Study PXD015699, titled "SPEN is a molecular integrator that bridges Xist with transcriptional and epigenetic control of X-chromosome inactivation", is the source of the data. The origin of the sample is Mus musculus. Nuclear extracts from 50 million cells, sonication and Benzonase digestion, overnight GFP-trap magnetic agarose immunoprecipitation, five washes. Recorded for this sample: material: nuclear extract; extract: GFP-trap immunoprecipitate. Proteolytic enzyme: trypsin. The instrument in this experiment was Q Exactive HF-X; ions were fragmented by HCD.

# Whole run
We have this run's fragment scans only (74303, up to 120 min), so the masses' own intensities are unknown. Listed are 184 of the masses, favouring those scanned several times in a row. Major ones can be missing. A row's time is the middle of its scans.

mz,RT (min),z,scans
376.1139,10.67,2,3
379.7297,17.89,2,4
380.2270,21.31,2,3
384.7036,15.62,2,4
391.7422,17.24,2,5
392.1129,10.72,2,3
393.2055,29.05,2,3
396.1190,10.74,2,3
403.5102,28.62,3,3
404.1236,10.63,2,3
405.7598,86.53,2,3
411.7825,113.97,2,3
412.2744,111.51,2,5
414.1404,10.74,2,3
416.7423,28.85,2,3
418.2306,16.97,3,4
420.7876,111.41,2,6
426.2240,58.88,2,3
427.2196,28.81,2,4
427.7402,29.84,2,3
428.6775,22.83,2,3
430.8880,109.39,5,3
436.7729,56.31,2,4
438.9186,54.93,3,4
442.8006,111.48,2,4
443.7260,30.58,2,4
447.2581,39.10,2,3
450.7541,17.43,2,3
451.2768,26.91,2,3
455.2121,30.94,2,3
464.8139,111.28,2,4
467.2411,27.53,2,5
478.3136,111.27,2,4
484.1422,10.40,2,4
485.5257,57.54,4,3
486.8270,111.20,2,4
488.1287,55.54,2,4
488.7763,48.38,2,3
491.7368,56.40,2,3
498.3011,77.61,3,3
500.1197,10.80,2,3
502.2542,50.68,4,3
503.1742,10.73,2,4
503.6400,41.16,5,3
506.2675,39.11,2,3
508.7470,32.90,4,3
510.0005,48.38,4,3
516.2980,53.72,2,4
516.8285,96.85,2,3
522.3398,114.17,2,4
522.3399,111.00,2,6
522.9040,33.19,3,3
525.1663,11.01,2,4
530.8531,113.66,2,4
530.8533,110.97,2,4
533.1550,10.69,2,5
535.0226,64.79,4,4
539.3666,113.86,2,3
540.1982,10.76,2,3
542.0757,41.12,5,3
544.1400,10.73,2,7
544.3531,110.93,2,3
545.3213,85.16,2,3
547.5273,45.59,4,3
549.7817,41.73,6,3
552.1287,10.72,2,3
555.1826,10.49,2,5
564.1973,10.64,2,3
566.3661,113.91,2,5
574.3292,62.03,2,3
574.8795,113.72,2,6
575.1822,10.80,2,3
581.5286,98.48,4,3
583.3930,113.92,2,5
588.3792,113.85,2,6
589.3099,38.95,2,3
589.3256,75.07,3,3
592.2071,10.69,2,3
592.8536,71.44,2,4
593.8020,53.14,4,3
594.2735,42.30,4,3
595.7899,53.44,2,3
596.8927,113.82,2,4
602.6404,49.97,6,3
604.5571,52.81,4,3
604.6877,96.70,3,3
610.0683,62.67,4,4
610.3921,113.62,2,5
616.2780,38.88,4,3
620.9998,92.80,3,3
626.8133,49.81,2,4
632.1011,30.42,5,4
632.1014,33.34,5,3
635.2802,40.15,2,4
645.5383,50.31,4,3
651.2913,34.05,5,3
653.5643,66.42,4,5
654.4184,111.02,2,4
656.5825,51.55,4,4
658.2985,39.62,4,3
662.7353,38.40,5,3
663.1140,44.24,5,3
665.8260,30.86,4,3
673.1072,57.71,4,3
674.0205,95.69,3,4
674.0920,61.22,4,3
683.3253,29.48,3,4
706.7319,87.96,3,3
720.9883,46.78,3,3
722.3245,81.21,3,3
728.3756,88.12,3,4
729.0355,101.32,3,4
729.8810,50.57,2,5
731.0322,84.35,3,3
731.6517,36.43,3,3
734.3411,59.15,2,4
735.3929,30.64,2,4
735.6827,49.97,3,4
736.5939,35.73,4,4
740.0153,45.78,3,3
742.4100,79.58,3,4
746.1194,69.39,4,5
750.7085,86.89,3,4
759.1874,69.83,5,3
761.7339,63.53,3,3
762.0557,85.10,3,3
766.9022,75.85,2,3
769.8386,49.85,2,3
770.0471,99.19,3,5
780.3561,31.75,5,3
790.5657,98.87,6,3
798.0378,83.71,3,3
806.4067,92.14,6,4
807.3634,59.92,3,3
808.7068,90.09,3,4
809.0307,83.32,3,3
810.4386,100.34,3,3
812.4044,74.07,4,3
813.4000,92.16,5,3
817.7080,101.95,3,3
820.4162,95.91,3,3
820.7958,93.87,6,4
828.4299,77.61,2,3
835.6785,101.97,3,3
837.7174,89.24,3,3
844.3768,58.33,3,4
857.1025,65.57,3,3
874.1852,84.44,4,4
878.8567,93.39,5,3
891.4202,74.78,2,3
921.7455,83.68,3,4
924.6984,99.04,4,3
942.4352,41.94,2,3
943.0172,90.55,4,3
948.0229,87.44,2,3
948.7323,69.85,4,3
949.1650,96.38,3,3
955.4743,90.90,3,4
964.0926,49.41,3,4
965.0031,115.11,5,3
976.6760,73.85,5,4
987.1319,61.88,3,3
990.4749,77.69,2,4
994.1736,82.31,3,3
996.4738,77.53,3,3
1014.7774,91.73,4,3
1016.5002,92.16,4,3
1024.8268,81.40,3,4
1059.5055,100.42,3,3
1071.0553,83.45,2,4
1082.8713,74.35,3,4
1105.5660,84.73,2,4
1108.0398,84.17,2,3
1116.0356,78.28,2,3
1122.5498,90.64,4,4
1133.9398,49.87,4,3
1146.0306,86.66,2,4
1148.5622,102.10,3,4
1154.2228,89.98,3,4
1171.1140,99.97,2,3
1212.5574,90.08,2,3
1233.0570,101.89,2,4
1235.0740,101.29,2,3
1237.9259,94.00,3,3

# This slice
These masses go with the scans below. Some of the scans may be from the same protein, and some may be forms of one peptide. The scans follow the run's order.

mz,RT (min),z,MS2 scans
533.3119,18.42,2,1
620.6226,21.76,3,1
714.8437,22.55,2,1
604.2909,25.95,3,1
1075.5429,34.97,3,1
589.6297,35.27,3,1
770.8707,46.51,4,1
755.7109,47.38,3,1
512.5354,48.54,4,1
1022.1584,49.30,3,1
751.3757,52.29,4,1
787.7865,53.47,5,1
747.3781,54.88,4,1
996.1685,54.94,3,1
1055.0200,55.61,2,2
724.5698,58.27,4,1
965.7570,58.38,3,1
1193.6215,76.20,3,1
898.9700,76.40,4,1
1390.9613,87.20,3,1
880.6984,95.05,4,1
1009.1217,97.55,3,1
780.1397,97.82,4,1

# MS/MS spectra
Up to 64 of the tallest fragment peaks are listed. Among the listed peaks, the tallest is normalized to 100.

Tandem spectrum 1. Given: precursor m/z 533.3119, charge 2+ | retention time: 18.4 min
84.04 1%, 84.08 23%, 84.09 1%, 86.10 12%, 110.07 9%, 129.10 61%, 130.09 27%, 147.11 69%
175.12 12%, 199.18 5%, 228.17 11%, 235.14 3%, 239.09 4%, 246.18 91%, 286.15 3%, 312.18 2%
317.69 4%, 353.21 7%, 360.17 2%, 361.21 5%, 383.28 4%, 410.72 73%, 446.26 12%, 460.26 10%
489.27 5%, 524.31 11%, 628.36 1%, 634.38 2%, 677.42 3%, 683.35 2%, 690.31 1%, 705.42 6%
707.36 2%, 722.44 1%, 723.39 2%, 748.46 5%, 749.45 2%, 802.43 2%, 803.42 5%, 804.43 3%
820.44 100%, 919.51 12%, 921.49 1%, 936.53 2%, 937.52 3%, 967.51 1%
Leading candidate: ILRGHGADVK
Confidence: firm, 99%
Assignments:
| m/z | ion |
|---|---|
| 147.11 | y1 |
| 246.18 | y2 |
| 361.21 | y3 |
| 489.27 | y5 |
| 683.35 | y7 |
| 383.28 | b3 |
| 634.38 | b6 |
| 317.69 | b6++ |
| 705.42 | b7 |
| 353.21 | b7++ |
| 820.44 | b8 |
| 410.72 | b8++ |
| 919.51 | b9 |
| 460.26 | b9++ |
| 129.10 | y1-H2O |
| 130.09 | y1-NH3 |
| 228.17 | y2-H2O |
| 802.43 | b8-H2O |
| 803.42 | b8-NH3 |
| 199.18 | a2 |
| 677.42 | a7 |
| 524.31 | parent-H2O++ |
| 84.08 | immonium K-NH3 |
| 86.10 | immonium L/I |
| 110.07 | immonium H |

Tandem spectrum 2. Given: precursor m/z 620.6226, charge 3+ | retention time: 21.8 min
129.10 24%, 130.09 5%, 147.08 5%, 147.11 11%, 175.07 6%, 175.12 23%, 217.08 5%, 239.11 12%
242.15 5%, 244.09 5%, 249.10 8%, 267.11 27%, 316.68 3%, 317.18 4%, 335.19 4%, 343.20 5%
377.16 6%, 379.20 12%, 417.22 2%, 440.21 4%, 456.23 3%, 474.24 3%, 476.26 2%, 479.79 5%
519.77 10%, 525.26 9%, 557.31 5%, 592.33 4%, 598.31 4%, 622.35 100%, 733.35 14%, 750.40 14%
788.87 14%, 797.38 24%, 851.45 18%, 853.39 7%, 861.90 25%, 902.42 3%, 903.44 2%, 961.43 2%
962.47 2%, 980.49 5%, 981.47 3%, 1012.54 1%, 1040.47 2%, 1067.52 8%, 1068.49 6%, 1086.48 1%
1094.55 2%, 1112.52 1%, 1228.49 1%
Leading candidate: HEQSGGPEHGPDRGPFR
Confidence: good, 90%
Assignments:
| m/z | ion |
|---|---|
| 175.12 | y1 |
| 476.26 | y4 |
| 316.68 | y5++ |
| 519.77 | y9++ |
| 733.35 | y14++ |
| 797.38 | y15++ |
| 861.90 | y16++ |
| 267.11 | b2 |
| 1228.49 | b12 |
| 788.87 | y15-NH3++ |
| 853.39 | y16-NH3++ |
| 249.10 | b2-H2O |
| 377.16 | b3-H2O |
| 239.11 | a2 |
Probably mixed in: SSSETASSGLTSK/2 at m/z 621.30, with y1 147.11, b2 175.07, y3 335.19, y6 592.33, y8 750.40, y9 851.45, y10 980.49, y11 1067.52

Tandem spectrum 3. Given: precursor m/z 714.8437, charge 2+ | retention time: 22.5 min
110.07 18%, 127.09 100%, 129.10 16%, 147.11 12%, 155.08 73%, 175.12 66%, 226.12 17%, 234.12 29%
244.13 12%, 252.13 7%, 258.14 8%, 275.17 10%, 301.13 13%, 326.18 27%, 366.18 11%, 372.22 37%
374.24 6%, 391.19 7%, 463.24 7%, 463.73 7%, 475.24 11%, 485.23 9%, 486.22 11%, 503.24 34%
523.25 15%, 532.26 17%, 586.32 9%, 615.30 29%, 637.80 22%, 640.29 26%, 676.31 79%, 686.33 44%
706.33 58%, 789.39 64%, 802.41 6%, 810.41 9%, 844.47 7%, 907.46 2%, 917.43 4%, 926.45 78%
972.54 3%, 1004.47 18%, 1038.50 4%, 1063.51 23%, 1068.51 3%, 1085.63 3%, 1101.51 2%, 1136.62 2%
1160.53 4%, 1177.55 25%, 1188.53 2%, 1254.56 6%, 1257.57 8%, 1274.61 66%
Leading candidate: GPPNHHLGPMSER
Confidence: firm, 99%
Assignments:
| m/z | ion |
|---|---|
| 175.12 | y1 |
| 391.19 | y3 |
| 676.31 | y6 |
| 789.39 | y7 |
| 926.45 | y8 |
| 463.73 | y8++ |
| 1063.51 | y9 |
| 532.26 | y9++ |
| 1177.55 | y10 |
| 1274.61 | y11 |
| 637.80 | y11++ |
| 686.33 | y12++ |
| 155.08 | b2 |
| 252.13 | b3 |
| 366.18 | b4 |
| 503.24 | b5 |
| 640.29 | b6 |
| 810.41 | b8 |
| 907.46 | b9 |
| 1038.50 | b10 |
| 1254.56 | b12 |
| 523.25 | y9-H2O++ |
| 1160.53 | y10-NH3 |
| 1257.57 | y11-NH3 |
| 234.12 | b3-H2O |
| 485.23 | b5-H2O |
| 127.09 | a2 |
| 475.24 | a5 |
| 706.33 | parent-NH3++ |
| 110.07 | immonium H |

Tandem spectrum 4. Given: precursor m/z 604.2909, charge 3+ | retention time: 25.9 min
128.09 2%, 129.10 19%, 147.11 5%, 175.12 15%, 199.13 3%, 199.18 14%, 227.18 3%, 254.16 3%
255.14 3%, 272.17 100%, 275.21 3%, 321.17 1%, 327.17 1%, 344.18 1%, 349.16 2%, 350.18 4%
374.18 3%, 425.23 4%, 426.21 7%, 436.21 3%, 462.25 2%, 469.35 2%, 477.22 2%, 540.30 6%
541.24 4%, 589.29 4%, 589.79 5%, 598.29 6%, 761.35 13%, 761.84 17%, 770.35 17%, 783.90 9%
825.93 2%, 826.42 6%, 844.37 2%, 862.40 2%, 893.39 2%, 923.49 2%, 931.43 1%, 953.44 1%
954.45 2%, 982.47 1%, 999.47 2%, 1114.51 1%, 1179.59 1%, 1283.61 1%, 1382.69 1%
Leading candidate: RPGDDRFPRDPDDPR
Confidence: good, 90%
Assignments:
| m/z | ion |
|---|---|
| 175.12 | y1 |
| 272.17 | y2 |
| 254.16 | b2 |
| 426.21 | b4 |
| 770.35 | b13++ |
| 255.14 | y2-NH3 |
| 761.35 | b13-H2O++ |
| 761.84 | b13-NH3++ |
| 598.29 | parent-H2O+++ |

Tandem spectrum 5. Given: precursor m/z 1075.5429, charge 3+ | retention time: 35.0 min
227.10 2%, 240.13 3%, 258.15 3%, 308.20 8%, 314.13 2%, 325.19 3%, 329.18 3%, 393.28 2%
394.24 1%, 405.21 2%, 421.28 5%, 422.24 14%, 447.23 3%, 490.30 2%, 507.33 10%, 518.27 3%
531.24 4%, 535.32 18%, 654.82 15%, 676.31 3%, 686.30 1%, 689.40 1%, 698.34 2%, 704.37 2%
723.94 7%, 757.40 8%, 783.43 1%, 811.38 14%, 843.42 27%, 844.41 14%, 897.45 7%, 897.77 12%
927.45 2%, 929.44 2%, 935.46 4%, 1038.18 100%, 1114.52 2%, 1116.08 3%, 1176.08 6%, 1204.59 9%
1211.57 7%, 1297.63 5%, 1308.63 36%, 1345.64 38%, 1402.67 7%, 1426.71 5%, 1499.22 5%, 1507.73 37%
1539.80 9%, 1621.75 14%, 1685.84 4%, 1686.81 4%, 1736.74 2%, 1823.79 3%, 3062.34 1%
Leading candidate: IPPLNPGQGPGPNKGDTRGPPNHHLGPMSER
Confidence: good, 90%
Assignments:
| m/z | ion |
|---|---|
| 676.31 | y6 |
| 1685.84 | y15 |
| 843.42 | y15++ |
| 929.44 | y17++ |
| 1176.08 | y22++ |
| 1204.59 | y23++ |
| 1345.64 | y26++ |
| 1402.67 | y27++ |
| 1507.73 | y29++ |
| 308.20 | b3 |
| 421.28 | b4 |
| 535.32 | b5 |
| 689.40 | b7 |
| 1539.80 | b16 |
| 1499.22 | y29-NH3++ |
| 704.37 | b15-NH3++ |
| 393.28 | a4 |
| 507.33 | a5 |
| 325.19 | PLN internal |
| 422.24 | PPLN internal |
Probably mixed in: ASVASDPESPPGGNEPAAASGQR/2 at m/z 1076.50, with b3 258.15, b4 329.18, y4 447.23, b6 531.24, y8 757.40, y12 1114.52, y13 1211.57, y14 1308.63, y17 1621.75

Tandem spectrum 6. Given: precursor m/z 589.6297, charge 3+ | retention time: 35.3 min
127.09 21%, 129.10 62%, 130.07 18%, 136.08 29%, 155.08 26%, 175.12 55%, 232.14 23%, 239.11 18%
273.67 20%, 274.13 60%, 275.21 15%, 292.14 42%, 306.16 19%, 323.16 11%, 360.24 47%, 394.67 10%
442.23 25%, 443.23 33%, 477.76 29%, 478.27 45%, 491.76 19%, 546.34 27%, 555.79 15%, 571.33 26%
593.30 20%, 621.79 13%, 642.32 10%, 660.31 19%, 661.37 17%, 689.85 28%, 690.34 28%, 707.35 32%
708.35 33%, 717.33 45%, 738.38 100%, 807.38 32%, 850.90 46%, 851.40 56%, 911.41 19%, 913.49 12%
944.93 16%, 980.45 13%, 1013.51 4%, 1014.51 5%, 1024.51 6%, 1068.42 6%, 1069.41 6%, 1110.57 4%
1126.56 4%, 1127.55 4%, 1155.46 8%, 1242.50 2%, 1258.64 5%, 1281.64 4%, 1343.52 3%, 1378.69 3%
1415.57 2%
Leading candidate: GPHPPSGLLGHGPQEMR
Confidence: firm, 99%
Assignments:
| m/z | ion |
|---|---|
| 175.12 | y1 |
| 306.16 | y2 |
| 660.31 | y5 |
| 717.33 | y6 |
| 911.41 | y8 |
| 1024.51 | y9 |
| 1281.64 | y12 |
| 1378.69 | y13 |
| 689.85 | y13++ |
| 738.38 | y14++ |
| 155.08 | b2 |
| 292.14 | b3 |
| 913.49 | b10 |
| 274.13 | b3-H2O |
| 127.09 | a2 |
| 690.34 | y13++ isotope |

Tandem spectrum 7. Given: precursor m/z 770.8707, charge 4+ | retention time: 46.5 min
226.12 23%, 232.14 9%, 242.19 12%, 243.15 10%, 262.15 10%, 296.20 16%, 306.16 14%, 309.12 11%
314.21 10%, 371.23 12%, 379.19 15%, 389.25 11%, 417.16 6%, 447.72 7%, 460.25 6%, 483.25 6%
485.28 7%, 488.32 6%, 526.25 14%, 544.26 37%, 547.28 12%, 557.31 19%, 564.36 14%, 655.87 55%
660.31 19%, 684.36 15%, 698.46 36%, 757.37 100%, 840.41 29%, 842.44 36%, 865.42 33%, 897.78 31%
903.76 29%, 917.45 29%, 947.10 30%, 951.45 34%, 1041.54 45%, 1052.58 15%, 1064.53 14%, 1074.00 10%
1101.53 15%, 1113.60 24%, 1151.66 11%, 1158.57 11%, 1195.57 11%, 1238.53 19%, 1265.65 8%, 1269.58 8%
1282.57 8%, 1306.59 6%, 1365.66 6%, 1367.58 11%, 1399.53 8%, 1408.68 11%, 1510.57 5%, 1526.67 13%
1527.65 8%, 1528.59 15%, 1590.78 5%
Leading candidate: GM[+15.9949]QGPPGPRENQGPAPQGLMIGHPPQEMR
Confidence: fair, 80%
Other candidates: GMQGPPGPRENQGPAPQGLM[+15.9949]IGHPPQEMR, speculative, 5%
Positional isomers that this scan does not fully resolve.
Assignments for the first candidate:
| m/z | ion |
|---|---|
| 306.16 | y2 |
| 660.31 | y5 |
| 757.37 | y6 |
| 379.19 | y6++ |
| 951.45 | y8 |
| 1064.53 | y9 |
| 1195.57 | y10 |
| 1365.66 | y12 |
| 1590.78 | y14 |
| 865.42 | y24+++ |
| 897.78 | y25+++ |
| 447.72 | b9++ |
| 226.12 | GPA internal |
Probably mixed in: TAEDEENGFSDLGR/2 at m/z 770.33, with y2 232.14, b4 417.16, y4 460.25, y5 547.28, y11 1238.53, y12 1367.58

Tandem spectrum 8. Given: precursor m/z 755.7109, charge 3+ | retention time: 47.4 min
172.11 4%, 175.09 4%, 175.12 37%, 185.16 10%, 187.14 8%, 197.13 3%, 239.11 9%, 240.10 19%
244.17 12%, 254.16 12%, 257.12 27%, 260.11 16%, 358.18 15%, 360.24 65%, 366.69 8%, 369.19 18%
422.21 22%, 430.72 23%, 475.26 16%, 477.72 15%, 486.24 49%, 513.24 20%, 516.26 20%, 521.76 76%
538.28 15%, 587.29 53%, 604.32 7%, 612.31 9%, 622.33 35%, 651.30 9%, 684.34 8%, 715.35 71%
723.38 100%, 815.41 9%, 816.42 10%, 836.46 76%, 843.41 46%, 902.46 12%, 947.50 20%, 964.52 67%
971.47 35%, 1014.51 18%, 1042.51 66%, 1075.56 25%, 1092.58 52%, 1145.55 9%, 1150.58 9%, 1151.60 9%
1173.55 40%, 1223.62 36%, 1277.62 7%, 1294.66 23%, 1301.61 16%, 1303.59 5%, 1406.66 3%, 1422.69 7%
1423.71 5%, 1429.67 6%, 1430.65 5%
Leading candidate: RPDFAQQQAMQQLTFDGKR
Confidence: firm, 99%
Assignments:
| m/z | ion |
|---|---|
| 175.12 | y1 |
| 360.24 | y3 |
| 475.26 | y4 |
| 622.33 | y5 |
| 723.38 | y6 |
| 836.46 | y7 |
| 964.52 | y8 |
| 1092.58 | y9 |
| 1223.62 | y10 |
| 612.31 | y10++ |
| 1294.66 | y11 |
| 254.16 | b2 |
| 369.19 | b3 |
| 516.26 | b4 |
| 587.29 | b5 |
| 715.35 | b6 |
| 358.18 | b6++ |
| 843.41 | b7 |
| 422.21 | b7++ |
| 971.47 | b8 |
| 486.24 | b8++ |
| 1042.51 | b9 |
| 521.76 | b9++ |
| 1173.55 | b10 |
| 1301.61 | b11 |
| 651.30 | b11++ |
| 1429.67 | b12 |
| 172.11 | y3-NH3++ |
| 604.32 | y5-H2O |
| 947.50 | y8-NH3 |
| 1075.56 | y9-NH3 |
| 538.28 | y9-NH3++ |
| 1277.62 | y11-NH3 |
| 477.72 | b8-NH3++ |
| 513.24 | b9-NH3++ |
| 1014.51 | a9 |
| 1145.55 | a10 |
| 257.12 | QQ internal |
| 260.11 | MQ internal |

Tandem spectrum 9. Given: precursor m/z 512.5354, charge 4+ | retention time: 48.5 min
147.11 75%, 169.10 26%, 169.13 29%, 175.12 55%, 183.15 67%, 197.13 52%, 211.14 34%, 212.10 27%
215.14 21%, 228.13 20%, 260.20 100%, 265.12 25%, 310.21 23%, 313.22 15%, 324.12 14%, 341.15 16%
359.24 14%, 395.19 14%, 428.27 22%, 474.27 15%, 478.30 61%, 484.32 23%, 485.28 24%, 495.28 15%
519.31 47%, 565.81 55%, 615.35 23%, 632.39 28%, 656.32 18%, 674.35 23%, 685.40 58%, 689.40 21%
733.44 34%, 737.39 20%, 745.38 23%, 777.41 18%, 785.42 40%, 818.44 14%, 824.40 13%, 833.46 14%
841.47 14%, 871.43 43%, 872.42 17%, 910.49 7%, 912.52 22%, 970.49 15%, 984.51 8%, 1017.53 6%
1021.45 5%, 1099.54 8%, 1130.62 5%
Leading candidate: VPIPAPNEVLNDRKEDIK
Confidence: firm, 98%
Assignments:
| m/z | ion |
|---|---|
| 147.11 | y1 |
| 260.20 | y2 |
| 1017.53 | y8 |
| 1130.62 | y9 |
| 565.81 | y9++ |
| 615.35 | y10++ |
| 785.42 | y13++ |
| 197.13 | b2 |
| 310.21 | b3 |
| 478.30 | b5 |
| 689.40 | b7 |
| 818.44 | b8 |
| 169.13 | a2 |
| 341.15 | PNE internal |

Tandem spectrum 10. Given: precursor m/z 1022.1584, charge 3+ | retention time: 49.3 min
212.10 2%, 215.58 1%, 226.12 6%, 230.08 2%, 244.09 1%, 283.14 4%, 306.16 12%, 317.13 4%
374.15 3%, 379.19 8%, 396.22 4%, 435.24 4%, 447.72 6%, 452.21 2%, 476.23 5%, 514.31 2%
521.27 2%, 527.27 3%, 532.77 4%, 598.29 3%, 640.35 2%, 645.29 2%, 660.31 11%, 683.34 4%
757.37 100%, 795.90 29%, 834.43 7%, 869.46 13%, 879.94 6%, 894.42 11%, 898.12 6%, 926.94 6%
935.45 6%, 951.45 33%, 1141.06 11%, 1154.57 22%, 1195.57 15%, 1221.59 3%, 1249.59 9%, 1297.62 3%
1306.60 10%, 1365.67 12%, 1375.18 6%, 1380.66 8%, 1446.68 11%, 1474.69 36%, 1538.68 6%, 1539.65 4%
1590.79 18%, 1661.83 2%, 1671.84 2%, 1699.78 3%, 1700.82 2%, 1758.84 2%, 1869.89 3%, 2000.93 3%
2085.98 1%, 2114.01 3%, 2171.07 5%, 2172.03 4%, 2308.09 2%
Leading candidate: GMQGPPGPRENQGPAPQGLMIGHPPQEMR
Confidence: firm, 99%
Assignments:
| m/z | ion |
|---|---|
| 306.16 | y2 |
| 660.31 | y5 |
| 757.37 | y6 |
| 379.19 | y6++ |
| 894.42 | y7 |
| 447.72 | y7++ |
| 951.45 | y8 |
| 476.23 | y8++ |
| 532.77 | y9++ |
| 1195.57 | y10 |
| 598.29 | y10++ |
| 1365.67 | y12 |
| 683.34 | y12++ |
| 1590.79 | y14 |
| 795.90 | y14++ |
| 1661.83 | y15 |
| 879.94 | y16++ |
| 1297.62 | y24++ |
| 317.13 | b3 |
| 374.15 | b4 |
| 1249.59 | b12 |
| 1306.60 | b13 |
| 1474.69 | b15 |
| 1699.78 | b17 |
| 1869.89 | b19 |
| 935.45 | b19++ |
| 2000.93 | b20 |
| 2114.01 | b21 |
| 2171.07 | b22 |
| 2308.09 | b23 |
| 1154.57 | b23++ |
| 645.29 | b13-NH3++ |
| 926.94 | b19-NH3++ |
| 1221.59 | a12 |
| 1446.68 | a15 |
| 226.12 | PQ internal |
| 244.09 | EN internal |
| 283.14 | QGP internal |
| 396.22 | PQGL internal |
| 452.21 | PPQE internal |
| 527.27 | PQGLM internal |
| 640.35 | PQGLMI internal |

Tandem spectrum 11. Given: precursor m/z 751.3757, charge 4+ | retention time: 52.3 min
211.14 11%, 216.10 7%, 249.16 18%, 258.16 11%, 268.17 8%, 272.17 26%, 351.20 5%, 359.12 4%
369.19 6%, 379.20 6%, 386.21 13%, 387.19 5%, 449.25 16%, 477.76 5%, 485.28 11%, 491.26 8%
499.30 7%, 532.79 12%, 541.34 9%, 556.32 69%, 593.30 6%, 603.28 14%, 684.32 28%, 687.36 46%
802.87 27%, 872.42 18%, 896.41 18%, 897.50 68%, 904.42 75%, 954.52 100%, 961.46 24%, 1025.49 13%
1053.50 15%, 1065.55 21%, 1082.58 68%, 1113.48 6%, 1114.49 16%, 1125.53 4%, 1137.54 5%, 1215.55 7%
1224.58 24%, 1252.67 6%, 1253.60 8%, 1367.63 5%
Leading candidate: GM[+15.9949]QGPPHPHGIQGGPASQGIQGPLMGLNPR
Confidence: good, 90%
Assignments:
| m/z | ion |
|---|---|
| 272.17 | y2 |
| 386.21 | y3 |
| 556.32 | y5 |
| 687.36 | y6 |
| 897.50 | y8 |
| 449.25 | y8++ |
| 954.52 | y9 |
| 477.76 | y9++ |
| 1082.58 | y10 |
| 1125.53 | b11 |
| 1367.63 | b14 |
| 684.32 | b14++ |
| 904.42 | b19++ |
| 603.28 | b19+++ |
| 1053.50 | b22++ |
| 369.19 | y3-NH3 |
| 1065.55 | y10-NH3 |
| 802.87 | b17-H2O++ |
| 211.14 | PL internal |
| 216.10 | SQ internal |
| 268.17 | GPL internal |

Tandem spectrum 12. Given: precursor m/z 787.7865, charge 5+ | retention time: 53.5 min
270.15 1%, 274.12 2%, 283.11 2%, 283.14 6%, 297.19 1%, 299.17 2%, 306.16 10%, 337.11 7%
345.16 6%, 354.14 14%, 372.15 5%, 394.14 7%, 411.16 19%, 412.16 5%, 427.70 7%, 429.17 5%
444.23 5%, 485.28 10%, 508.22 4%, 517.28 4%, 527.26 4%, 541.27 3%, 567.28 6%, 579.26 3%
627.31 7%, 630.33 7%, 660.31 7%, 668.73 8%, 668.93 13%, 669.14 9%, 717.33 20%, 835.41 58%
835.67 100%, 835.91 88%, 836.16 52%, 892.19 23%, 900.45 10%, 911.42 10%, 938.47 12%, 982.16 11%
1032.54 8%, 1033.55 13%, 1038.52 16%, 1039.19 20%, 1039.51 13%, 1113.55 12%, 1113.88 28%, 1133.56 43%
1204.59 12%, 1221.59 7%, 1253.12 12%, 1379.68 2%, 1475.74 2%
Compared with scan 6, this peptide measures about 2168.03 Da heavier. Shared peaks include that scan's y2, y5, y6 and y8.
Leading candidate: ENQGPAPQGLMIGHPPQEMRGPHPPSGLLGHGPQEMR
Confidence: good, 90%
Assignments:
| m/z | ion |
|---|---|
| 306.16 | y2 |
| 660.31 | y5 |
| 717.33 | y6 |
| 427.70 | y7++ |
| 911.42 | y8 |
| 1475.74 | y14 |
| 1204.59 | y22++ |
| 1253.12 | y23++ |
| 900.45 | y25+++ |
| 1038.52 | y29+++ |
| 372.15 | b3 |
| 429.17 | b4 |
| 1113.55 | b21++ |
| 354.14 | b3-H2O |
| 411.16 | b4-H2O |
| 508.22 | b5-H2O |
| 579.26 | b6-H2O |
| 1221.59 | b23-H2O++ |
| 283.14 | QGP internal |
| 299.17 | QGL internal |
| 527.26 | PQGLM internal |

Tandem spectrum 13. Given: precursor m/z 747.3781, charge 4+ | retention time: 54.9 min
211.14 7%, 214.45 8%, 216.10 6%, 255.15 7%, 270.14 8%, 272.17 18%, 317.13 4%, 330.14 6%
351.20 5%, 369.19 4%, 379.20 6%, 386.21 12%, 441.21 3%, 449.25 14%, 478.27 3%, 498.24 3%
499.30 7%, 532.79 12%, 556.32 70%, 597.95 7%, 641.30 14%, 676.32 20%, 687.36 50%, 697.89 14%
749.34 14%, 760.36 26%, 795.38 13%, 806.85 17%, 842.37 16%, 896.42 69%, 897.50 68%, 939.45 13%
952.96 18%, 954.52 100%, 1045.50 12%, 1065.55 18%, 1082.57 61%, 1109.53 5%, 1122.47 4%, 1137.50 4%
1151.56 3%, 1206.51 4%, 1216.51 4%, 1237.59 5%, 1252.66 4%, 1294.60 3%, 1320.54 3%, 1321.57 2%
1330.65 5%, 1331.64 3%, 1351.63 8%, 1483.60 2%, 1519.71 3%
Against scan 11, the neutral mass is about 15.99 Da lighter. The peaks in common include scan 11's y2, y3, y5, y6, y8, y8++, y9 and y10. Shifted by that mass, divided by the ion's charge: that scan's b11 to 1109.53, b14 to 1351.63, b14++ to 676.32, b19++ to 896.42, b19+++ to 597.95.
Leading candidate: GMQGPPHPHGIQGGPASQGIQGPLMGLNPR
Confidence: firm, 99%
Assignments:
| m/z | ion |
|---|---|
| 272.17 | y2 |
| 386.21 | y3 |
| 499.30 | y4 |
| 556.32 | y5 |
| 687.36 | y6 |
| 897.50 | y8 |
| 449.25 | y8++ |
| 954.52 | y9 |
| 1082.57 | y10 |
| 317.13 | b3 |
| 1109.53 | b11 |
| 1237.59 | b12 |
| 1294.60 | b13 |
| 1351.63 | b14 |
| 676.32 | b14++ |
| 1519.71 | b16 |
| 760.36 | b16++ |
| 896.42 | b19++ |
| 597.95 | b19+++ |
| 952.96 | b20++ |
| 1045.50 | b22++ |
| 255.15 | y2-NH3 |
| 369.19 | y3-NH3 |
| 1065.55 | y10-NH3 |
| 211.14 | PL internal |
| 216.10 | SQ internal |
| 441.21 | PASQG internal |

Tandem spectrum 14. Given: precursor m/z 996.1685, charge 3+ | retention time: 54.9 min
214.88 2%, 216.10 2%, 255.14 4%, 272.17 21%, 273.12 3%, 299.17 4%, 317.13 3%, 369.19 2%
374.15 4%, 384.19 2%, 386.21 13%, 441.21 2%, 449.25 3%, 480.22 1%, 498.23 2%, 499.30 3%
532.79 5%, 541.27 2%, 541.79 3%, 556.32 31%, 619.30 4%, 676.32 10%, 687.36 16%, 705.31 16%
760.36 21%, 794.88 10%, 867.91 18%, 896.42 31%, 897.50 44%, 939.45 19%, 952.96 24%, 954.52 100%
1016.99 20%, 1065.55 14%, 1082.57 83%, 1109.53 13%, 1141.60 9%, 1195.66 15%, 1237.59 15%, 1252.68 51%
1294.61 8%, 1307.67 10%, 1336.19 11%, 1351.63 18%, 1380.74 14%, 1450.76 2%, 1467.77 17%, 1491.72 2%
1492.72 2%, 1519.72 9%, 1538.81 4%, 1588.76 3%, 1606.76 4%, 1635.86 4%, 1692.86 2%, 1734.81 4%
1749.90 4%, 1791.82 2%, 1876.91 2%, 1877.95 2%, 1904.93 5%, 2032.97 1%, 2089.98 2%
Same neutral mass as scan 13, in a different charge state and at about the same time. Recurring here: scan 13's y3, y4, y5, y6, y8, y8++, y9 and y10.
Leading candidate: GMQGPPHPHGIQGGPASQGIQGPLMGLNPR
Confidence: firm, 99%
Assignments:
| m/z | ion |
|---|---|
| 272.17 | y2 |
| 386.21 | y3 |
| 499.30 | y4 |
| 556.32 | y5 |
| 687.36 | y6 |
| 897.50 | y8 |
| 449.25 | y8++ |
| 954.52 | y9 |
| 1082.57 | y10 |
| 541.79 | y10++ |
| 1195.66 | y11 |
| 1252.68 | y12 |
| 1380.74 | y13 |
| 1467.77 | y14 |
| 1538.81 | y15 |
| 1635.86 | y16 |
| 1749.90 | y18 |
| 1877.95 | y19 |
| 1141.60 | y23++ |
| 317.13 | b3 |
| 374.15 | b4 |
| 705.31 | b7 |
| 1109.53 | b11 |
| 1237.59 | b12 |
| 619.30 | b12++ |
| 1294.61 | b13 |
| 1351.63 | b14 |
| 676.32 | b14++ |
| 1519.72 | b16 |
| 760.36 | b16++ |
| 1606.76 | b17 |
| 1734.81 | b18 |
| 867.91 | b18++ |
| 1791.82 | b19 |
| 896.42 | b19++ |
| 1904.93 | b20 |
| 952.96 | b20++ |
| 2032.97 | b21 |
| 1016.99 | b21++ |
| 2089.98 | b22 |
| 255.14 | y2-NH3 |
| 369.19 | y3-NH3 |
| 1065.55 | y10-NH3 |
| 1450.76 | y14-NH3 |
| 794.88 | b17-H2O++ |
| 1491.72 | a16 |
| 1876.91 | a20 |
| 216.10 | SQ internal |
| 273.12 | SQG internal |
| 299.17 | GIQ internal |
| 441.21 | PASQG internal |
| 1492.72 | a16 isotope |

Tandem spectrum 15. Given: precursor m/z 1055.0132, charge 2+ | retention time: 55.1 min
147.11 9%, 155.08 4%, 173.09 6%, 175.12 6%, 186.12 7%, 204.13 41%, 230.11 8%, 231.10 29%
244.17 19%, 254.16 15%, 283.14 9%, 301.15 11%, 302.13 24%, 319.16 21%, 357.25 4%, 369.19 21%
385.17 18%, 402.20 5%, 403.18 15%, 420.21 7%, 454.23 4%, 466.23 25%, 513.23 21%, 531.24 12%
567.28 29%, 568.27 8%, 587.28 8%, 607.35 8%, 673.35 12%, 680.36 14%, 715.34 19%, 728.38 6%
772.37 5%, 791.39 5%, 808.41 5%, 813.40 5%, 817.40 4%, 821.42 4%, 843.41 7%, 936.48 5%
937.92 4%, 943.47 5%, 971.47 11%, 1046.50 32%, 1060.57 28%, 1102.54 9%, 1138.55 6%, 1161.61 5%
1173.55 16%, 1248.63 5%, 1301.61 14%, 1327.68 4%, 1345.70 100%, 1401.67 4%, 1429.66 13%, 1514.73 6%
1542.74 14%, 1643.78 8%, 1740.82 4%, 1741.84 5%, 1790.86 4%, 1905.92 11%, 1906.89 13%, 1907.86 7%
Relative to scan 8, the neutral mass is about 156.10 Da lighter. Shared peaks include that scan's b2, b3, b6, b7, b8, b10, b11 and b12. Moved by the same mass: scan 8's y3 to 204.13 (y2 here), y4 to 319.16 (y3 here), y5 to 466.23 (y4 here), y6 to 567.28 (y5 here), y7 to 680.36 (y6 here).
Leading candidate: RPDFAQQQAMQQLTFDGK
Confidence: firm, 99%
Assignments:
| m/z | ion |
|---|---|
| 147.11 | y1 |
| 204.13 | y2 |
| 319.16 | y3 |
| 466.23 | y4 |
| 567.28 | y5 |
| 680.36 | y6 |
| 808.41 | y7 |
| 936.48 | y8 |
| 1138.55 | y10 |
| 1740.82 | y15 |
| 254.16 | b2 |
| 369.19 | b3 |
| 715.34 | b6 |
| 843.41 | b7 |
| 971.47 | b8 |
| 1173.55 | b10 |
| 1301.61 | b11 |
| 1429.66 | b12 |
| 1542.74 | b13 |
| 1643.78 | b14 |
| 1790.86 | b15 |
| 186.12 | y2-H2O |
| 301.15 | y3-H2O |
| 302.13 | y3-NH3 |
| 791.39 | y7-NH3 |
| 813.40 | b14-H2O++ |
| 1401.67 | a12 |
| 1046.50 | parent-NH3++ |
| 1741.84 | y15 isotope |

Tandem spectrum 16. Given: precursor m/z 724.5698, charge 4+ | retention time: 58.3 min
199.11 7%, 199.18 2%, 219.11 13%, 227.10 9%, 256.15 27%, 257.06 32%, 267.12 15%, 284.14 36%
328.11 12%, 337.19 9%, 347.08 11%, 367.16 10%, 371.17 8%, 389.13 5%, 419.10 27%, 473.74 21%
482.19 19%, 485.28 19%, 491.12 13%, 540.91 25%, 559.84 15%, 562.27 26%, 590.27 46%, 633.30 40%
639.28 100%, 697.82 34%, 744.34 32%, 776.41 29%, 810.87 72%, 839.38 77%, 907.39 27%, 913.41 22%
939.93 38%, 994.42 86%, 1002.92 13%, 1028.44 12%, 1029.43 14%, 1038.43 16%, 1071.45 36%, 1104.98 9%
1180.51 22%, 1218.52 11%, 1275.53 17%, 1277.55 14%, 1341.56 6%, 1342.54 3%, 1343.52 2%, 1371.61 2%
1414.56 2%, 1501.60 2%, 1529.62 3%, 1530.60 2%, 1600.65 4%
Leading candidate: GRDNFPGPDDFGPEEGFDASDEAAR[+14.0157]GR
Confidence: speculative, 25%
Other candidates: GRDNFPGPDDFGPEEGFDASDE[+14.0157]AARGR, speculative, 10%
Positional isomers that this scan does not fully resolve.
Assignments for the first candidate:
| m/z | ion |
|---|---|
| 337.19 | y6++ |
| 473.74 | y9++ |
| 633.30 | y12++ |
| 697.82 | y13++ |
| 810.87 | y15++ |
| 540.91 | y15+++ |
| 839.38 | y16++ |
| 1104.98 | y21++ |
| 1341.56 | y25++ |
| 590.27 | b5 |
| 744.34 | b7 |
| 1071.45 | b10 |
| 1218.52 | b11 |
| 1275.53 | b12 |
| 562.27 | a5 |
| 328.11 | PDD internal |
| 367.16 | PGPD internal |
| 389.13 | DASD internal |
| 482.19 | PGPDD internal |

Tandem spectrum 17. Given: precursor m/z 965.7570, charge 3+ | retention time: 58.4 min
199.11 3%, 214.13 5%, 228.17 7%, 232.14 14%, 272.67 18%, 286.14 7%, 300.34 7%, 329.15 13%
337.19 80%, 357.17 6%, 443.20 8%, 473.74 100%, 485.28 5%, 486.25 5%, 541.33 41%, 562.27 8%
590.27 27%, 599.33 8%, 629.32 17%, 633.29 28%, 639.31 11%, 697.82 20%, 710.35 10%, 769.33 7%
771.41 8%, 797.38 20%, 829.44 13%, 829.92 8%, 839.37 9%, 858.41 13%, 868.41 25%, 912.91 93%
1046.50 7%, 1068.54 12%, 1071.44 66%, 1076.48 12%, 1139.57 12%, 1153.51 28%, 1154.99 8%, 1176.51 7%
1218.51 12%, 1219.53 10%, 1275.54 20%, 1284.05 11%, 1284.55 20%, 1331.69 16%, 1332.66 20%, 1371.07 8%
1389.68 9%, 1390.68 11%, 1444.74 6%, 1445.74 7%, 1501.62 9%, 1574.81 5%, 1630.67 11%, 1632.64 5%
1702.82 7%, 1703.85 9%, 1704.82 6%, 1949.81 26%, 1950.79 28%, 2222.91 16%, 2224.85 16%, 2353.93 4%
Leading candidate: GRDNFPGPDDFGPEEGFDASDEAAR[+14.0157]GR
Confidence: fair, 80%
Assignments:
| m/z | ion |
|---|---|
| 232.14 | y2 |
| 272.67 | y5++ |
| 337.19 | y6++ |
| 473.74 | y9++ |
| 633.29 | y12++ |
| 697.82 | y13++ |
| 839.37 | y16++ |
| 912.91 | y17++ |
| 1153.51 | y22++ |
| 1284.05 | y24++ |
| 214.13 | b2 |
| 329.15 | b3 |
| 443.20 | b4 |
| 590.27 | b5 |
| 1071.44 | b10 |
| 1218.51 | b11 |
| 1275.54 | b12 |
| 1501.62 | b14 |
| 1630.67 | b15 |
| 1949.81 | b18 |
| 2222.91 | b21 |
| 858.41 | y8-NH3 |
| 562.27 | a5 |
| 1284.55 | y24++ isotope |

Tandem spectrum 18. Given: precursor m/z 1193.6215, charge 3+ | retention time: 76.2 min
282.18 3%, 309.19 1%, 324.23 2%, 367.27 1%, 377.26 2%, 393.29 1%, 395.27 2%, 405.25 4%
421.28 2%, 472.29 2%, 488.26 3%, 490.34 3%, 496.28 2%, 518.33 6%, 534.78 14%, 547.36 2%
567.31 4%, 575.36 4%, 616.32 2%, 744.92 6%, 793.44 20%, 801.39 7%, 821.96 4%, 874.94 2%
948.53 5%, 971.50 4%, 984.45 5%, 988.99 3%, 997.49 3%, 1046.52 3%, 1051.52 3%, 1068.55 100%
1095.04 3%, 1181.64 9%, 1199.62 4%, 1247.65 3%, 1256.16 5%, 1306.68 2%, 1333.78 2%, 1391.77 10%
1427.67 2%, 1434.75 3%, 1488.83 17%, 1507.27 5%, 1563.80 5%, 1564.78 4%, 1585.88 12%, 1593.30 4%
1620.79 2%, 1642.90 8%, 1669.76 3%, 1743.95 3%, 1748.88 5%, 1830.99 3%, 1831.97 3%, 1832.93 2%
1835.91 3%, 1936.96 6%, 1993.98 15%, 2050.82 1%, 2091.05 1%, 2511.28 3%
Leading candidate: APLLGDGPRAPFNQEGQSTGPPPLIPGLGQQGAQGR
Confidence: firm, 99%
Assignments:
| m/z | ion |
|---|---|
| 488.26 | y5 |
| 616.32 | y6 |
| 801.39 | y8 |
| 971.50 | y10 |
| 1068.55 | y11 |
| 534.78 | y11++ |
| 1181.64 | y12 |
| 1391.77 | y14 |
| 1488.83 | y15 |
| 744.92 | y15++ |
| 1585.88 | y16 |
| 793.44 | y16++ |
| 1642.90 | y17 |
| 821.96 | y17++ |
| 1743.95 | y18 |
| 1830.99 | y19 |
| 282.18 | b3 |
| 395.27 | b4 |
| 567.31 | b6 |
| 948.53 | b10 |
| 1306.68 | b13 |
| 1434.75 | b14 |
| 1563.80 | b15 |
| 1748.88 | b17 |
| 874.94 | b17++ |
| 1835.91 | b18 |
| 1936.96 | b19 |
| 1993.98 | b20 |
| 997.49 | b20++ |
| 1199.62 | b24++ |
| 2511.28 | b25 |
| 1256.16 | b25++ |
| 1051.52 | y11-NH3 |
| 377.26 | b4-H2O |
| 988.99 | b20-NH3++ |
| 1247.65 | b25-NH3++ |
| 367.27 | a4 |
| 324.23 | PLL internal |
| 405.25 | PPPL internal |
| 421.28 | PPLI internal |
| 496.28 | PLLGD internal |
| 518.33 | PPPLI internal |
| 575.36 | PPLIPG internal |

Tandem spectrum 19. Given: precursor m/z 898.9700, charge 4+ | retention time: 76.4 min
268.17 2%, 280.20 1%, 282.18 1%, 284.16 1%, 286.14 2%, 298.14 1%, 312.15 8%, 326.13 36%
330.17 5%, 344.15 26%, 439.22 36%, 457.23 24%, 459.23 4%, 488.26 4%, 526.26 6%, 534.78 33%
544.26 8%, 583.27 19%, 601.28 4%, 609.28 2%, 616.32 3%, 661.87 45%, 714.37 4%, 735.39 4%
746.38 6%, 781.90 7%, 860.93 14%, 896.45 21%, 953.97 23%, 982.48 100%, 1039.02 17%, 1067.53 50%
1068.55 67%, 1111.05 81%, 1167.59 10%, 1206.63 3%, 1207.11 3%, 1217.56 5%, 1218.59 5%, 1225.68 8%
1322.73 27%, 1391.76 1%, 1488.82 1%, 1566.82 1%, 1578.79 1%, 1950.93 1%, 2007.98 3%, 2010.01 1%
Leading candidate: no reliable match

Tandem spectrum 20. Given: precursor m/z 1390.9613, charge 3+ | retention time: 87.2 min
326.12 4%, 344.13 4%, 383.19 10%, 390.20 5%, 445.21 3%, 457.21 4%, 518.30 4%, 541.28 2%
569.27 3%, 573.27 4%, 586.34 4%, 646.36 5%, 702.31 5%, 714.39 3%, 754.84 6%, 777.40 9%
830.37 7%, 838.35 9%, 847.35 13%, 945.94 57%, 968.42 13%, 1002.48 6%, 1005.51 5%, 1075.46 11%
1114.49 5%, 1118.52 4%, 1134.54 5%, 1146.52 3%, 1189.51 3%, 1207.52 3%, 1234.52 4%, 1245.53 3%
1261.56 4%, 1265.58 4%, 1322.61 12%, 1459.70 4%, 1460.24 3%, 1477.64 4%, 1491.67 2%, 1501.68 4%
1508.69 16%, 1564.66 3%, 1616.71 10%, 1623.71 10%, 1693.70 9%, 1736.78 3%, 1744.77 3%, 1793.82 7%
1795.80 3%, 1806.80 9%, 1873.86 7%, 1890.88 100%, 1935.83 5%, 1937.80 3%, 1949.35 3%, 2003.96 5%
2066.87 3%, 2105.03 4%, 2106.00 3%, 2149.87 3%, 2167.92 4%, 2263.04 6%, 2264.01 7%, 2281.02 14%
Leading candidate: LAMEQEQMGKDESSEIEMTIPGLDWGMEEVMQKDQK
Confidence: firm, 99%
Assignments:
| m/z | ion |
|---|---|
| 390.20 | y3 |
| 518.30 | y4 |
| 646.36 | y5 |
| 777.40 | y6 |
| 1005.51 | y8 |
| 1134.54 | y9 |
| 1265.58 | y10 |
| 1322.61 | y11 |
| 1508.69 | y12 |
| 754.84 | y12++ |
| 1623.71 | y13 |
| 1736.78 | y14 |
| 1793.82 | y15 |
| 1890.88 | y16 |
| 945.94 | y16++ |
| 2003.96 | y17 |
| 1002.48 | y17++ |
| 2105.03 | y18 |
| 1118.52 | y19++ |
| 445.21 | b4 |
| 573.27 | b5 |
| 702.31 | b6 |
| 830.37 | b7 |
| 1146.52 | b10 |
| 1261.56 | b11 |
| 1477.64 | b13 |
| 1564.66 | b14 |
| 1693.70 | b15 |
| 847.35 | b15++ |
| 1806.80 | b16 |
| 1935.83 | b17 |
| 968.42 | b17++ |
| 2066.87 | b18 |
| 2167.92 | b19 |
| 2281.02 | b20 |
| 1491.67 | y12-NH3 |
| 1873.86 | y16-NH3 |
| 838.35 | b15-H2O++ |
| 1075.46 | b19-H2O++ |
| 383.19 | PGLD internal |
| 569.27 | PGLDW internal |

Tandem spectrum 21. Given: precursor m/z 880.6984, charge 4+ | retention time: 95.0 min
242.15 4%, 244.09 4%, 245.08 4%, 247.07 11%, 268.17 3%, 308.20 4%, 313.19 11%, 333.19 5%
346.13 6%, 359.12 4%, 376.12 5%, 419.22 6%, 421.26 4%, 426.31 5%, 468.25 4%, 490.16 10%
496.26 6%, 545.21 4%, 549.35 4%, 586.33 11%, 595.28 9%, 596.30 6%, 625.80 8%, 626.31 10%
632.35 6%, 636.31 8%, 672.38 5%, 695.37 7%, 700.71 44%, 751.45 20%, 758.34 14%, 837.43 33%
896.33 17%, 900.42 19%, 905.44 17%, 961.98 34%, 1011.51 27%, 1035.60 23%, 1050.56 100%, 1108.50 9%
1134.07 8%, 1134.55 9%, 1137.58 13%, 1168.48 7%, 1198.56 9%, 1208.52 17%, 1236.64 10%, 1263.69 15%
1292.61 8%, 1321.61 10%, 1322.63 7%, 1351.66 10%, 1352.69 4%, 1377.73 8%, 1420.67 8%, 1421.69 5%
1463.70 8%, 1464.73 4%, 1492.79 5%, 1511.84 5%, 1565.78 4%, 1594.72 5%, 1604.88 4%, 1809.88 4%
Leading candidate: AIQPDAGYYNDLVPPIGMLNNPMNAVTTKFVR
Confidence: good, 90%
Assignments:
| m/z | ion |
|---|---|
| 421.26 | y3 |
| 549.35 | y4 |
| 751.45 | y6 |
| 1035.60 | y9 |
| 1263.69 | y11 |
| 632.35 | y11++ |
| 1377.73 | y12 |
| 1604.88 | y14 |
| 1050.56 | y19++ |
| 700.71 | y19+++ |
| 1352.69 | y24++ |
| 313.19 | b3 |
| 596.30 | b6 |
| 1208.52 | b11 |
| 1321.61 | b12 |
| 1420.67 | b13 |
| 636.31 | b7-NH3 |
| 242.15 | IQ internal |
| 244.09 | DAG internal |
| 268.17 | PIG internal |
| 308.20 | PPI internal |
| 496.26 | PPIGM internal |
Probably mixed in: KILAPDMFTESDDMFAAYFDSAR/3 at m/z 881.07, with y3 333.19, b4 426.31, y5 595.28, y6 758.34, y8 900.42, b14 1594.72

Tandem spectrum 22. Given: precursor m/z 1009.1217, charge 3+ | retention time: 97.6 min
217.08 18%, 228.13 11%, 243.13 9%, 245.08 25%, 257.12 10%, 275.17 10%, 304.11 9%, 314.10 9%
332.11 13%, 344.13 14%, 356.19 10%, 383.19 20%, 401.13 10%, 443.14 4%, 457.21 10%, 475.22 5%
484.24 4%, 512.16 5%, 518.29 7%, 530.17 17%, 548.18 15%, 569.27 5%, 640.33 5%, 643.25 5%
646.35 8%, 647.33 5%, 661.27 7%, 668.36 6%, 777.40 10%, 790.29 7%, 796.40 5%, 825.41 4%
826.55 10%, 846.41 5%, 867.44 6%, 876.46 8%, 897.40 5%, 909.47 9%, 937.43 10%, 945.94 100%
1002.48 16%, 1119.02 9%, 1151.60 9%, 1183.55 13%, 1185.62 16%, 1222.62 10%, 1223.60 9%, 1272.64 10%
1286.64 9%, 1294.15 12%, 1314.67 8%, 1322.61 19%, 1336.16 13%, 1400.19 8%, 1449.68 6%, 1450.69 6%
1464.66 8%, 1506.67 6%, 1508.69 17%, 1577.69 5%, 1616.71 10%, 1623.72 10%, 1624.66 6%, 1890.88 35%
Relative to scan 20, the neutral mass is about 1145.52 Da lighter. Recurring here: scan 20's y5, y6, y11, y12, y13, y16, y16++ and y17++. Moved by the same mass: scan 20's b15 to 548.18 (b5 here), b16 to 661.27 (b6 here).
Leading candidate: DESSEIEMTIPGLDWGMEEVMQKDQK
Confidence: firm, 99%
Assignments:
| m/z | ion |
|---|---|
| 275.17 | y2 |
| 518.29 | y4 |
| 646.35 | y5 |
| 777.40 | y6 |
| 876.46 | y7 |
| 1322.61 | y11 |
| 1508.69 | y12 |
| 1623.72 | y13 |
| 1890.88 | y16 |
| 945.94 | y16++ |
| 1002.48 | y17++ |
| 245.08 | b2 |
| 332.11 | b3 |
| 548.18 | b5 |
| 661.27 | b6 |
| 937.43 | y16-NH3++ |
| 314.10 | b3-H2O |
| 401.13 | b4-H2O |
| 530.17 | b5-H2O |
| 217.08 | a2 |
| 304.11 | a3 |
| 243.13 | EI internal |

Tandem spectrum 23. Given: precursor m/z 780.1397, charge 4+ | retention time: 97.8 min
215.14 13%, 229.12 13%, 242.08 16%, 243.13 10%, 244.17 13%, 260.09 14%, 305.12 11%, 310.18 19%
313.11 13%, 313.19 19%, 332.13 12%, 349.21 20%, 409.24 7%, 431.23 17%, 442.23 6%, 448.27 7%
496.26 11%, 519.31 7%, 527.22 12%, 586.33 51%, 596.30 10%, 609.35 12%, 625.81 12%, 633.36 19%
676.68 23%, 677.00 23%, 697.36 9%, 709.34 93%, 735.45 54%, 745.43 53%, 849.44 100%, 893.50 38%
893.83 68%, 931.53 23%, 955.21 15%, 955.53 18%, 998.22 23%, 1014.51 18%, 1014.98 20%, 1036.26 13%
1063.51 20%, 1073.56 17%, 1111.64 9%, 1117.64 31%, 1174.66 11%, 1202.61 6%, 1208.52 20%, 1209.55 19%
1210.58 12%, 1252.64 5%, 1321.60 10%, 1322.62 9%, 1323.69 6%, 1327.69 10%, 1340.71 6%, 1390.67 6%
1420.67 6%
Against scan 21, the neutral mass is about 402.23 Da lighter. The peaks in common include that scan's b3, b6, b11, b12 and b13. Shifted by that mass, divided by the ion's charge: that scan's y6 to 349.21 (y3 here), y9 to 633.36 (y6 here), y11++ to 431.23 (y8++ here), y19++ to 849.44 (y16++ here).
Leading candidate: AIQPDAGYYNDLVPPIGMLNNPMNAVTTK
Confidence: good, 90%
Assignments:
| m/z | ion |
|---|---|
| 349.21 | y3 |
| 448.27 | y4 |
| 519.31 | y5 |
| 633.36 | y6 |
| 431.23 | y8++ |
| 1202.61 | y11 |
| 1390.67 | y13 |
| 849.44 | y16++ |
| 955.53 | y18++ |
| 313.19 | b3 |
| 596.30 | b6 |
| 1208.52 | b11 |
| 1321.60 | b12 |
| 1420.67 | b13 |
| 1252.64 | y23-H2O++ |
| 442.23 | NDLV internal |
| 496.26 | PPIGM internal |

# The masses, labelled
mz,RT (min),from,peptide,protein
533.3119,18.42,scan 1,ILRGHGADVK,Wdr33
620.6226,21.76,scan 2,HEQSGGPEHGPDRGPFR,Wdr33
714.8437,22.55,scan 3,GPPNHHLGPMSER,Wdr33
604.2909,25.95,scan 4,RPGDDRFPRDPDDPR,Wdr33
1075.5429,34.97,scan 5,IPPLNPGQGPGPNKGDTRGPPNHHLGPMSER,Wdr33
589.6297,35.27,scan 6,GPHPPSGLLGHGPQEMR,Wdr33
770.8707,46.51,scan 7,GM[+15.9949]QGPPGPRENQGPAPQGLMIGHPPQEMR (site uncertain),Wdr33
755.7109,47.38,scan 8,RPDFAQQQAMQQLTFDGKR,Wdr33
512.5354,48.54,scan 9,VPIPAPNEVLNDRKEDIK,Wdr33
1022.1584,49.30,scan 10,GMQGPPGPRENQGPAPQGLMIGHPPQEMR,Wdr33
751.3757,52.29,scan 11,GM[+15.9949]QGPPHPHGIQGGPASQGIQGPLMGLNPR,Wdr33
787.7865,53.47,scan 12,ENQGPAPQGLMIGHPPQEMRGPHPPSGLLGHGPQEMR,Wdr33
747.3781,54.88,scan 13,GMQGPPHPHGIQGGPASQGIQGPLMGLNPR,Wdr33
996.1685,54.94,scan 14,GMQGPPHPHGIQGGPASQGIQGPLMGLNPR,Wdr33
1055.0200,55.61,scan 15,RPDFAQQQAMQQLTFDGK,Wdr33
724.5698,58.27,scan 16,GRDNFPGPDDFGPEEGFDASDEAAR[+14.0157]GR (only a guess),"Wdr33, if the peptide is right"
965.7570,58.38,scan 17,GRDNFPGPDDFGPEEGFDASDEAAR[+14.0157]GR (uncertain),"Wdr33, if the peptide is right"
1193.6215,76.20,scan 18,APLLGDGPRAPFNQEGQSTGPPPLIPGLGQQGAQGR,Wdr33
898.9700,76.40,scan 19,unknown,-
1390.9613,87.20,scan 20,LAMEQEQMGKDESSEIEMTIPGLDWGMEEVMQKDQK,Wdr33
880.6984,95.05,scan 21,AIQPDAGYYNDLVPPIGMLNNPMNAVTTKFVR,Wdr33
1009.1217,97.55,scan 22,DESSEIEMTIPGLDWGMEEVMQKDQK,Wdr33
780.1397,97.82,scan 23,AIQPDAGYYNDLVPPIGMLNNPMNAVTTK,Wdr33

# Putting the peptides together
- Scans 1, 2, 3, 4, 5, 6, 7, 8, 9, 10, 11, 12, 13, 14, 15, 18, 20, 21, 22 and 23: 17 peptides of pre-mRNA 3' end processing protein WDR33 (Wdr33, Q8K4P0). These scans cover residues 29-47, 81-112, 239-248, 452-487, 513-530, 747-822, 901-967, 969-985 and 1074-1088 of its 1330 residues. Scans 16 and 17 may belong here too.